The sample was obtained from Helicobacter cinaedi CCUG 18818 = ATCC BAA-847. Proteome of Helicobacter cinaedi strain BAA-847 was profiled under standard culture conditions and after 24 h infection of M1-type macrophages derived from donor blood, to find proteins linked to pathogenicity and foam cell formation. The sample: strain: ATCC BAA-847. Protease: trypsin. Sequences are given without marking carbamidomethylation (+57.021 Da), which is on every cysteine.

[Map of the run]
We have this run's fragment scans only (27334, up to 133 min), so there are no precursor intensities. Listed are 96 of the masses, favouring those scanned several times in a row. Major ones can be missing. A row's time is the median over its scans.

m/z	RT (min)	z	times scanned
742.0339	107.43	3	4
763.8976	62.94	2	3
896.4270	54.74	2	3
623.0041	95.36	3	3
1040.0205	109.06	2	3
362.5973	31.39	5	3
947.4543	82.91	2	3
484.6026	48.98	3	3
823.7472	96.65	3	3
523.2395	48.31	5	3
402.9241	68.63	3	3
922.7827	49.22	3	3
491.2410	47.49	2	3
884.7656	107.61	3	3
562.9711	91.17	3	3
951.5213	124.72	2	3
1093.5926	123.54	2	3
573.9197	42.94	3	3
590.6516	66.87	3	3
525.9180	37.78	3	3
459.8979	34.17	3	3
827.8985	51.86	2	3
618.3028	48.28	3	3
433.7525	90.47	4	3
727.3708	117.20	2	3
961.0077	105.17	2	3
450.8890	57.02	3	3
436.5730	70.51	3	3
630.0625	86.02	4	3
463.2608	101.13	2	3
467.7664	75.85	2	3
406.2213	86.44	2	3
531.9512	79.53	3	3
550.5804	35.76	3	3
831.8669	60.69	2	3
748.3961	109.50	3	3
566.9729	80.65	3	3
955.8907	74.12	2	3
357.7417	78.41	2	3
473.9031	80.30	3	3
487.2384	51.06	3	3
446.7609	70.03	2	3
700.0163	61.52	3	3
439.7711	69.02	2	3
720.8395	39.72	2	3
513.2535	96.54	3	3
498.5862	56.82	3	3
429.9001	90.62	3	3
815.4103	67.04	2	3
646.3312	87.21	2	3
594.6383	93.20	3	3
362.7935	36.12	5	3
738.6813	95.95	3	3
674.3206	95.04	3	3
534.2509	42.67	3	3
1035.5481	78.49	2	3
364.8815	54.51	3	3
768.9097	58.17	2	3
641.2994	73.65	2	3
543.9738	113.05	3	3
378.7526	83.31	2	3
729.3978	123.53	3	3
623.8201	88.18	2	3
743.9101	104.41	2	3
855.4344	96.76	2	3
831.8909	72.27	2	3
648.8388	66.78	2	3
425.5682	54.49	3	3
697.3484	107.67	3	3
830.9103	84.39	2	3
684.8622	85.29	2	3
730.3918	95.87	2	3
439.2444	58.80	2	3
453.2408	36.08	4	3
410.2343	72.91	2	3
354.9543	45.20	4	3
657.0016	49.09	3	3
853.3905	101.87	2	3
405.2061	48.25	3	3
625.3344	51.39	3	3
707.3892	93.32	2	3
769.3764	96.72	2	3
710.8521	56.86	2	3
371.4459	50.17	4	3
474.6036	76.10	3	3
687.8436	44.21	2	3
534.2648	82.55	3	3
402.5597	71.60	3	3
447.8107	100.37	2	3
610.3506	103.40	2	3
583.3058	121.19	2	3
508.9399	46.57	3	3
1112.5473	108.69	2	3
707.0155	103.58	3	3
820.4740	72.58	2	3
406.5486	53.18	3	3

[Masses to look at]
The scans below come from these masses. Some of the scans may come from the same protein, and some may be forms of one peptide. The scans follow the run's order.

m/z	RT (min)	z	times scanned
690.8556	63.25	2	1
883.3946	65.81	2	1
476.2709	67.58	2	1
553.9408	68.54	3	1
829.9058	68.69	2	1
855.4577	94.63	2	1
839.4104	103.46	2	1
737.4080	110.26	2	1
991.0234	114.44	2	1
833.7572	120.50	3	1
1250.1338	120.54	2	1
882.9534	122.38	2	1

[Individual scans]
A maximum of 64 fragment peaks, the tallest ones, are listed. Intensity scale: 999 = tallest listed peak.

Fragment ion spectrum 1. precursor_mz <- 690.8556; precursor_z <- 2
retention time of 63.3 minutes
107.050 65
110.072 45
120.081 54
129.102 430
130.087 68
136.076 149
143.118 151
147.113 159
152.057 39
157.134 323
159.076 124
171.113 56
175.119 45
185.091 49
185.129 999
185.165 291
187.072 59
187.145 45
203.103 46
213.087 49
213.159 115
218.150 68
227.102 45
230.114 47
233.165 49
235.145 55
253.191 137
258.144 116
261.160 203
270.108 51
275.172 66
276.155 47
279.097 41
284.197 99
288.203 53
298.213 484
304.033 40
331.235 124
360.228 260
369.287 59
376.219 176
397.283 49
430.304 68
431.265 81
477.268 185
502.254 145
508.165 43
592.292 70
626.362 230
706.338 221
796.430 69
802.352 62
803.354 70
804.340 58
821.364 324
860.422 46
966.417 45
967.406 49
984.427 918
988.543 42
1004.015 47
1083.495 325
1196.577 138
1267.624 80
Possible sequences:
* IALVYDNDTTQK (confidence 99%)
Protein: Aminotransferase (HCBAA847_1753, A0AAI8MNS3)
Peak annotations:
129.102 → y1-H2O
130.087 → y1-NH3
136.076 → imm. Y
147.113 → y1
157.134 → a2
185.091 → internal TT-H2O
185.129 → b2
185.165 → internal LV-CO
203.103 → internal TT
213.159 → internal LV
230.114 → internal TQ
258.144 → y2-NH3
275.172 → y2
279.097 → internal YD
284.197 → internal ALV
298.213 → b3
369.287 → a4
376.219 → y3
397.283 → b4
477.268 → y4
508.165 → internal YDND
592.292 → y5
706.338 → y6
803.354 → y7-H2O
804.340 → y7-NH3
821.364 → y7
966.417 → y8-H2O
967.406 → y8-NH3
984.427 → y8
1083.495 → y9
1196.577 → y10
1267.624 → y11

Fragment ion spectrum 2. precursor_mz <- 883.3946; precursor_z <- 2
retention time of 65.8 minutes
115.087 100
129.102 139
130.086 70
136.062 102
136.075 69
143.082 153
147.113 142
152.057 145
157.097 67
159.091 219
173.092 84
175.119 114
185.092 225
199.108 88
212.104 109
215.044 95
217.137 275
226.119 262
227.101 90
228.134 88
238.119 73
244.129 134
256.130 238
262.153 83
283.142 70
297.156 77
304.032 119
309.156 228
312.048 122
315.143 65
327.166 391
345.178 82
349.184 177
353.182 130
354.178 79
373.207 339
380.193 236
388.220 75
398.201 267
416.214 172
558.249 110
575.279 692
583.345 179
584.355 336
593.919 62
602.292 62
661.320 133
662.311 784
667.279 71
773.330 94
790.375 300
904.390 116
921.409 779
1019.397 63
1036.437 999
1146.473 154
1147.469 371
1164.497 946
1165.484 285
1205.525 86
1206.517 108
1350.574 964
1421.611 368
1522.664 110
Possible sequences:
* AATTAWQDMQSPESSR (confidence 99%)
Protein: Aminotransferase (HCBAA847_1753, A0AAI8MNS3)
Peak annotations:
115.087 → a2
143.082 → b2
157.097 → internal SP-CO
159.091 → imm. W
173.092 → internal AT
175.119 → y1
185.092 → internal SP
199.108 → internal PE-CO
226.119 → b3-H2O
227.101 → internal PE
244.129 → b3
262.153 → y2
315.143 → internal WQ
327.166 → b4-H2O
345.178 → b4
349.184 → y3
388.220 → a5
398.201 → b5-H2O
416.214 → b5
558.249 → y5-NH3
575.279 → y5
602.292 → b6
662.311 → y6
667.279 → y11-NH3++
790.375 → y7
904.390 → y8-NH3
921.409 → y8
1036.437 → y9
1147.469 → y10-NH3
1164.497 → y10
1350.574 → y11
1421.611 → y12
1522.664 → y13

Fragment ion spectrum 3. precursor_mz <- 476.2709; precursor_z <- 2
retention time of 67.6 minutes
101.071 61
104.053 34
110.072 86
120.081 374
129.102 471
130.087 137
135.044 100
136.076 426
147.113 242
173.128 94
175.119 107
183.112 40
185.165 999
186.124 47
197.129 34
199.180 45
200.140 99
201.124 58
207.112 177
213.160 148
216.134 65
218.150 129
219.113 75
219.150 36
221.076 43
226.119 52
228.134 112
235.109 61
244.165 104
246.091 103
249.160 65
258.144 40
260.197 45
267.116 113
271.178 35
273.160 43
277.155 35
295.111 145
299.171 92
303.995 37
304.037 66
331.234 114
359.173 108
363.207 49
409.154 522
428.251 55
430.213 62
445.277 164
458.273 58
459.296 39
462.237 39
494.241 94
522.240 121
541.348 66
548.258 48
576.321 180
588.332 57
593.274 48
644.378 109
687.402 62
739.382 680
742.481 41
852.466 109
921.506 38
Possible sequences:
* VIYMNLAK (confidence 99%)
Protein: Aminotransferase (HCBAA847_1753, A0AAI8MNS3)
Peak annotations:
104.053 → imm. M
129.102 → y1-H2O
130.087 → y1-NH3
136.076 → imm. Y
147.113 → y1
185.165 → a2
200.140 → y2-H2O
201.124 → y2-NH3
213.160 → b2
218.150 → y2
228.134 → internal NL
246.091 → internal MN
249.160 → internal IY-CO
267.116 → internal YM-CO
277.155 → internal IY
295.111 → internal YM
299.171 → internal NLA
331.234 → y3
359.173 → internal MNL
409.154 → internal YMN
428.251 → y4-NH3
430.213 → internal MNLA
445.277 → y4
522.240 → internal IYMN
576.321 → y5
739.382 → y6
852.466 → y7

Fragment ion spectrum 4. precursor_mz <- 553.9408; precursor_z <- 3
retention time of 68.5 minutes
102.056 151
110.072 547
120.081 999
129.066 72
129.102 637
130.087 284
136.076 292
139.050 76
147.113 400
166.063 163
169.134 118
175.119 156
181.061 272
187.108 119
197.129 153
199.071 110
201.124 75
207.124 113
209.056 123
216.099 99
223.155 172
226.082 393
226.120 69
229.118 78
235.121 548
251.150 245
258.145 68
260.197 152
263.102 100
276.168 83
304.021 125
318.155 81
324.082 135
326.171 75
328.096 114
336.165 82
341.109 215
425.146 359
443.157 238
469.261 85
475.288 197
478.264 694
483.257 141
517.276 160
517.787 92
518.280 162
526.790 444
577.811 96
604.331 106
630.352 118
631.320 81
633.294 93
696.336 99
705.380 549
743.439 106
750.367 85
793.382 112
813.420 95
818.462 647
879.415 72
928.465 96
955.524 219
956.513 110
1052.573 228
Possible sequences:
* ENDFTPHLTESQLK at M+1 (confidence 99%)
Protein: Aminotransferase (HCBAA847_1753, A0AAI8MNS3)
Peak annotations:
102.056 → a1
110.072 → imm. H
120.081 → imm. F
129.102 → y1-H2O
130.087 → y1-NH3
147.113 → y1
207.124 → internal PH-CO
216.099 → a2
223.155 → internal HL-CO
226.082 → b2-H2O
235.121 → internal PH
251.150 → internal HL
260.197 → y2
263.102 → internal DF
318.155 → internal TPH-H2O
336.165 → internal TPH
341.109 → b3-H2O
469.261 → y8-H2O++
475.288 → y4
478.264 → y8++
517.787 → y9-H2O++
518.280 → y9-NH3++
526.790 → y9++
604.331 → y5
705.380 → y6
818.462 → y7
955.524 → y8
1052.573 → y9

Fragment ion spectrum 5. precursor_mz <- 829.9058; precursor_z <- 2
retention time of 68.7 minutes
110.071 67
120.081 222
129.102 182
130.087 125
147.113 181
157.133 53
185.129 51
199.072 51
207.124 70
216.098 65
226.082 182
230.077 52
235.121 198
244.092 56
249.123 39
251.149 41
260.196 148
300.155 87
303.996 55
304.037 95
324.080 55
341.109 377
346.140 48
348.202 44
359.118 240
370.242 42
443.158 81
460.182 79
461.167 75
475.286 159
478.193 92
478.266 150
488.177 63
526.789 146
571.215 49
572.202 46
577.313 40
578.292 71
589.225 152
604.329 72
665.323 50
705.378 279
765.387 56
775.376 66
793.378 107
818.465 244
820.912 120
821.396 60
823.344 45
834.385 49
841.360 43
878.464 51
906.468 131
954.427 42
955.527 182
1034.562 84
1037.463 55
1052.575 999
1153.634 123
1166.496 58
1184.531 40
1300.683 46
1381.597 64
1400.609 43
Possible sequences:
* ENDFTPHLTESQLK (confidence 99%)
Protein: Aminotransferase (HCBAA847_1753, A0AAI8MNS3)
Peak annotations:
110.071 → imm. H
120.081 → imm. F
129.102 → y1-H2O
130.087 → y1-NH3
147.113 → y1
207.124 → internal PH-CO
216.098 → a2
226.082 → b2-H2O
230.077 → internal ND
235.121 → internal PH
244.092 → b2
249.123 → internal FT
251.149 → internal HL
260.196 → y2
341.109 → b3-H2O
348.202 → internal PHL
359.118 → b3
370.242 → y3-H2O
475.286 → y4
478.193 → internal NDFT
478.266 → y8++
488.177 → b4-H2O
526.789 → y9++
577.313 → y10++
578.292 → internal PHLTE
589.225 → b5-H2O
604.329 → y5
665.323 → internal PHLTES
705.378 → y6
765.387 → y13++
818.465 → y7
820.912 → parent-H2O++
821.396 → parent-NH3++
823.344 → b7-H2O
841.360 → b7
954.427 → b8
955.527 → y8
1034.562 → y9-H2O
1037.463 → b9-H2O
1052.575 → y9
1153.634 → y10
1166.496 → b10-H2O
1184.531 → b10
1300.683 → y11
1381.597 → b12-H2O

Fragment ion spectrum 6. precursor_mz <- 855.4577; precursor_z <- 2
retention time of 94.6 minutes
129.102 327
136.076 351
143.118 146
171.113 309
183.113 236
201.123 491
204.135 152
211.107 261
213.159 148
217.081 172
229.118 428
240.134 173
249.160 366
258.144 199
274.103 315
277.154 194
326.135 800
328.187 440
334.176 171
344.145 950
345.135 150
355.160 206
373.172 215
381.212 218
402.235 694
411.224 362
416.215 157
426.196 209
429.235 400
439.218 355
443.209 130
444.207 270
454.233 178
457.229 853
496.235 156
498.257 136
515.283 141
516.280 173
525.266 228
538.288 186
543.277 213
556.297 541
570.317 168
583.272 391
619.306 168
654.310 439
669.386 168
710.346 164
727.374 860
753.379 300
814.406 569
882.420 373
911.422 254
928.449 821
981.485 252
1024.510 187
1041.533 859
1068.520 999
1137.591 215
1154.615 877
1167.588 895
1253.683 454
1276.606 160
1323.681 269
Possible sequences:
* EVDIVILNSPNNPTGK (confidence 99%)
Protein: Aminotransferase (HCBAA847_1753, A0AAI8MNS3)
Peak annotations:
129.102 → y1-H2O
201.123 → a2
204.135 → y2
211.107 → b2-H2O
213.159 → internal IV
229.118 → b2
326.135 → b3-H2O
328.187 → internal VDI
344.145 → b3
402.235 → y4
429.235 → a4
439.218 → b4-H2O
457.229 → b4
516.280 → y5
538.288 → b5-H2O
556.297 → b5
669.386 → b6
710.346 → y7-NH3
727.374 → y7
814.406 → y8
911.422 → y9-NH3
928.449 → y9
1024.510 → y10-NH3
1041.533 → y10
1137.591 → y11-NH3
1154.615 → y11
1253.683 → y12
Probably mixed in: VASEGVVSVEVASDFSK/2 at m/z 855.43, with b2 171.113, b3 258.144, y3 381.212, b5 444.207, b6 543.277, y5 583.272, y6 654.310, y7 753.379, y8 882.420, y9 981.485, y10 1068.520, y11 1167.588, y13 1323.681

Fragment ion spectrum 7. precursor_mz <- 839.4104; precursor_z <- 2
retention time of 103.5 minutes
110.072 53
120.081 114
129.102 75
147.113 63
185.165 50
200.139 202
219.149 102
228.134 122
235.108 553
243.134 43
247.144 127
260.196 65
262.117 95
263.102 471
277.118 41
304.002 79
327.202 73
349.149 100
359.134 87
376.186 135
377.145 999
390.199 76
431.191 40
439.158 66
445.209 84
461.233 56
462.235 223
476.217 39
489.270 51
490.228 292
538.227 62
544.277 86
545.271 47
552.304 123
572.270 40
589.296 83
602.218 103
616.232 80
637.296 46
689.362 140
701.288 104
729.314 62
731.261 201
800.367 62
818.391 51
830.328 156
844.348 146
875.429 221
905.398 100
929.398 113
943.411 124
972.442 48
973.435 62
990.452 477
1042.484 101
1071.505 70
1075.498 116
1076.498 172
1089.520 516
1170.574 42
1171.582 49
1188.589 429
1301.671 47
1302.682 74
Possible sequences: none found

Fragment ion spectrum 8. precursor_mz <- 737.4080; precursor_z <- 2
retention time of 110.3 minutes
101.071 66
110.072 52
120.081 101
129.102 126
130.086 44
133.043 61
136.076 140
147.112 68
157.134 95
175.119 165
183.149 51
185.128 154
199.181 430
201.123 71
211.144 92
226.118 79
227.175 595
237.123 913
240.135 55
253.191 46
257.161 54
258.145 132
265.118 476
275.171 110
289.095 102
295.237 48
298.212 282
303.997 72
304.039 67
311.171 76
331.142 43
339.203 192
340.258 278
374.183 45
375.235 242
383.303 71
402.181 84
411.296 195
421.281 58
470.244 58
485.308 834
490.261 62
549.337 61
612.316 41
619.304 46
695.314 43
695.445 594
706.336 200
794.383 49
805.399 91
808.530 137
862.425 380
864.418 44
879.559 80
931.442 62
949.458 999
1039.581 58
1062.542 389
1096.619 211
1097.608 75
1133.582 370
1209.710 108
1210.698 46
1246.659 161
Possible sequences:
* TYLGCALPLPLQK (confidence 99%)
Protein: Aminotransferase (HCBAA847_1753, A0AAI8MNS3)
Peak annotations:
101.071 → imm. Q
129.102 → y1-H2O
130.086 → y1-NH3
133.043 → imm. C(cam)
136.076 → imm. Y
147.112 → y1
237.123 → a2
257.161 → y2-H2O
258.145 → y2-NH3
265.118 → b2
275.171 → y2
289.095 → internal GCA
331.142 → internal LGC
339.203 → internal PLQ
402.181 → internal LGCA
421.281 → internal LPLP
485.308 → y4
549.337 → internal PLPLQ
695.445 → y6
808.530 → y7
879.559 → y8
1096.619 → y10
1209.710 → y11
Probably mixed in: LLLAISGVSEDSLR/2 at m/z 736.92, with y1 175.119, b2 227.175, b3 340.258, y3 375.235, b4 411.296, y4 490.261, y5 619.304, y6 706.336, y7 805.399, y8 862.425, y9 949.458, y10 1062.542, y11 1133.582, y12 1246.659

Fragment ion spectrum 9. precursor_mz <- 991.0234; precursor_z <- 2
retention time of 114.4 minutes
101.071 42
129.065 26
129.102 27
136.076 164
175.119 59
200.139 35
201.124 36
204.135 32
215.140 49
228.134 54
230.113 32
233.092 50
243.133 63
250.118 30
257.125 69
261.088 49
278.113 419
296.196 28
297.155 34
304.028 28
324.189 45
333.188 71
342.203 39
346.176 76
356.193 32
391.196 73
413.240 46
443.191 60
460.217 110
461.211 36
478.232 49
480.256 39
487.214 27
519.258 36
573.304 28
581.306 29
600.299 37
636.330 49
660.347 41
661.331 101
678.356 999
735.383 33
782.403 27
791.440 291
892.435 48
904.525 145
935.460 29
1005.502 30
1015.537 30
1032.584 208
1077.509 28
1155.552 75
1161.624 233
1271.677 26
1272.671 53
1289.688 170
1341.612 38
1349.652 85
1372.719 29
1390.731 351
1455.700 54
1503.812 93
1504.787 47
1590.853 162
Possible sequences:
* YNISLTQEQIIPTFGTR (confidence 99%)
Protein: Aminotransferase (HCBAA847_1753, A0AAI8MNS3)
Peak annotations:
101.071 → imm. Q
136.076 → imm. Y
175.119 → y1
200.139 → internal NI-CO
201.124 → internal IS
215.140 → internal LT
228.134 → internal NI
230.113 → internal TQ
250.118 → a2
261.088 → b2-NH3
278.113 → b2
333.188 → y3
346.176 → internal PTF
391.196 → b3
460.217 → b4-H2O
478.232 → b4
480.256 → y4
487.214 → internal TQEQ
573.304 → b5-H2O
581.306 → y5
660.347 → y6-H2O
661.331 → y6-NH3
678.356 → y6
791.440 → y7
904.525 → y8
1032.584 → y9
1161.624 → y10
1271.677 → y11-H2O
1289.688 → y11
1372.719 → y12-H2O
1390.731 → y12
1503.812 → y13
1590.853 → y14
Probably mixed in: GAQVYLGSAELGGVCAMLGK/2 at m/z 991.00, with b2 129.065, y2 204.135, b3 257.125, b4 356.193, b5 519.258, y9 892.435, y14 1349.652

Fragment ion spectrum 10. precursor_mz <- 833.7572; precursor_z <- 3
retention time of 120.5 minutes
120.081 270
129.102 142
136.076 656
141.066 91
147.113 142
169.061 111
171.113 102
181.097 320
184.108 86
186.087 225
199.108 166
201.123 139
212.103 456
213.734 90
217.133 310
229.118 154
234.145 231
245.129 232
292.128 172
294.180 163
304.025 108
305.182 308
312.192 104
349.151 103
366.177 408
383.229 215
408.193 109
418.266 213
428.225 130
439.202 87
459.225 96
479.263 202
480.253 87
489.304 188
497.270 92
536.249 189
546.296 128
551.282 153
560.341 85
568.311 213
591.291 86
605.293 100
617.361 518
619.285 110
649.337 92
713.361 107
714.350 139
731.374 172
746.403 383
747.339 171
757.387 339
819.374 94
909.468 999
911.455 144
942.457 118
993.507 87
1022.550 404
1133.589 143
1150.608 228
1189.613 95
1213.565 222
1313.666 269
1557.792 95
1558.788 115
Possible sequences:
* ANPTIAYPNPFYQIYEGAALASK (confidence 99%)
Protein: Aminotransferase (HCBAA847_1753, A0AAI8MNS3)
Peak annotations:
120.081 → imm. F
129.102 → y1-H2O
136.076 → imm. Y
147.113 → y1
169.061 → b2-NH3
171.113 → internal PT-CO
181.097 → internal PT-H2O
184.108 → internal NP-CO
186.087 → b2
199.108 → internal PT
201.123 → y4-NH3++
212.103 → internal NP
217.133 → internal PF-CO
234.145 → y2
245.129 → internal PF
292.128 → internal YQ
294.180 → internal PTI-H2O
305.182 → y3
312.192 → internal PTI
366.177 → b4-H2O
383.229 → internal PTIA
408.193 → internal PFY
418.266 → y4
479.263 → b5-H2O
489.304 → y5
497.270 → b5
536.249 → internal PFYQ
551.282 → b6-NH3
560.341 → y6
568.311 → b6
617.361 → y7
619.285 → internal PNPFY
649.337 → internal PFYQI
713.361 → b7-H2O
714.350 → b7-NH3
731.374 → b7
746.403 → y8
909.468 → y9
1022.550 → y10
1133.589 → y11-NH3
1150.608 → y11
1313.666 → y12
1557.792 → y14
1558.788 → y14 isotope

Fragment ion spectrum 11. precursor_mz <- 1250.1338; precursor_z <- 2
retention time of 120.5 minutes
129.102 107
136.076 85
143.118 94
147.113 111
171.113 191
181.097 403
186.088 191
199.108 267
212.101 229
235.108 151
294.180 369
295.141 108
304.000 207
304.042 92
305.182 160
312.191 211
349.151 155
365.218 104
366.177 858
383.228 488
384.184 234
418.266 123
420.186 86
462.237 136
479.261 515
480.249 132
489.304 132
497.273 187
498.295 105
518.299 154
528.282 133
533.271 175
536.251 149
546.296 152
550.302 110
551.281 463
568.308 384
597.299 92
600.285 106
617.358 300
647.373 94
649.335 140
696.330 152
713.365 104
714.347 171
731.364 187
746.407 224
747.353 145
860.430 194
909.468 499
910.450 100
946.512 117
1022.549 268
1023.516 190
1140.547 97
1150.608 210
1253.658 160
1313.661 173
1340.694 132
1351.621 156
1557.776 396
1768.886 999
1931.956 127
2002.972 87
The same neutral mass as scan 10, at another charge and at about the same time. The peaks in common include scan 10's y5, y7, y8, y9, y10, y11, y12 and y14.
Possible sequences:
* ANPTIAYPNPFYQIYEGAALASK (confidence 99%)
Protein: Aminotransferase (HCBAA847_1753, A0AAI8MNS3)
Peak annotations:
129.102 → y1-H2O
136.076 → imm. Y
147.113 → y1
171.113 → internal PT-CO
181.097 → internal PT-H2O
186.088 → b2
199.108 → internal PT
212.101 → internal NP
235.108 → internal AY
294.180 → internal PTI-H2O
305.182 → y3
312.191 → internal PTI
366.177 → b4-H2O
383.228 → internal PTIA
384.184 → b4
418.266 → y4
479.261 → b5-H2O
480.249 → b5-NH3
489.304 → y5
497.273 → b5
536.251 → internal PFYQ
550.302 → b6-H2O
551.281 → b6-NH3
568.308 → b6
617.358 → y7
649.335 → internal PFYQI
713.365 → b7-H2O
714.347 → b7-NH3
731.364 → b7
746.407 → y8
909.468 → y9
1022.549 → y10
1150.608 → y11
1313.661 → y12
1557.776 → y14
1768.886 → y16
1931.956 → y17
2002.972 → y18

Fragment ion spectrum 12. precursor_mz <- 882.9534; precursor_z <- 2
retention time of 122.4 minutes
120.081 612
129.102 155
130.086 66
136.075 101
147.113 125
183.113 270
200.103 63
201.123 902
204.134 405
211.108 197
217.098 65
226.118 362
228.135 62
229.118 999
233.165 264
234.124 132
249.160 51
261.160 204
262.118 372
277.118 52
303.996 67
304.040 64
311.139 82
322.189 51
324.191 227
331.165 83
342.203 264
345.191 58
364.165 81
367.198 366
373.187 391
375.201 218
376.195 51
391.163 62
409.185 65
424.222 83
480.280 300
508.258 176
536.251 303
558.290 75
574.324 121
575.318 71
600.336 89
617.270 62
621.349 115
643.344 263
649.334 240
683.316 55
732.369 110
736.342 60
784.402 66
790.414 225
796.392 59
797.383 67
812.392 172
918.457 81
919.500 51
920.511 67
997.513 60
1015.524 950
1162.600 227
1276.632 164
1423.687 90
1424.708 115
Possible sequences:
* EVLFNFPQFYLYGK (confidence 99%)
Protein: Aminotransferase (HCBAA847_1753, A0AAI8MNS3)
Peak annotations:
120.081 → imm. F
129.102 → y1-H2O
130.086 → y1-NH3
136.075 → imm. Y
147.113 → y1
201.123 → a2
204.134 → y2
211.108 → b2-H2O
226.118 → internal PQ
229.118 → b2
233.165 → internal LF-CO
234.124 → internal FN-CO
261.160 → internal LF
262.118 → internal FN
311.139 → internal FY
324.191 → b3-H2O
342.203 → b3
367.198 → y3
373.187 → internal FPQ
375.201 → internal LFN
409.185 → internal FNF
424.222 → internal FYL
480.280 → y4
536.251 → internal PQFY
643.344 → y5
649.334 → internal PQFYL
732.369 → b6-H2O
790.414 → y6
812.392 → internal PQFYLY
1015.524 → y8
1162.600 → y9
1276.632 → y10
1423.687 → y11

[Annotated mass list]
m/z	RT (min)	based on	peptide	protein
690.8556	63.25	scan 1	IALVYDNDTTQK	Aminotransferase (A0AAI8MNS3)
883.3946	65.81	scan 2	AATTAWQDMQSPESSR	Aminotransferase (A0AAI8MNS3)
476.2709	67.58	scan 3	VIYMNLAK	Aminotransferase (A0AAI8MNS3)
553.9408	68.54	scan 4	ENDFTPHLTESQLK at M+1	Aminotransferase (A0AAI8MNS3)
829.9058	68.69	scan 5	ENDFTPHLTESQLK	Aminotransferase (A0AAI8MNS3)
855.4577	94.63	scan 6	EVDIVILNSPNNPTGK	Aminotransferase (A0AAI8MNS3)
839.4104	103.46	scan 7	unlabelled	-
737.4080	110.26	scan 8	TYLGCALPLPLQK	Aminotransferase (A0AAI8MNS3)
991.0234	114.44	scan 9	YNISLTQEQIIPTFGTR	Aminotransferase (A0AAI8MNS3)
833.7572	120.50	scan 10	ANPTIAYPNPFYQIYEGAALASK	Aminotransferase (A0AAI8MNS3)
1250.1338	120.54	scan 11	ANPTIAYPNPFYQIYEGAALASK	Aminotransferase (A0AAI8MNS3)
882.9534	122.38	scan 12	EVLFNFPQFYLYGK	Aminotransferase (A0AAI8MNS3)

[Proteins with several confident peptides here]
- Scans 1, 2, 3, 4, 5, 6, 8, 9, 10, 11 and 12: 9 peptides of Aminotransferase (HCBAA847_1753, A0AAI8MNS3). These scans cover residues 79-132, 135-172, 261-289 and 361-372 of its 393 residues.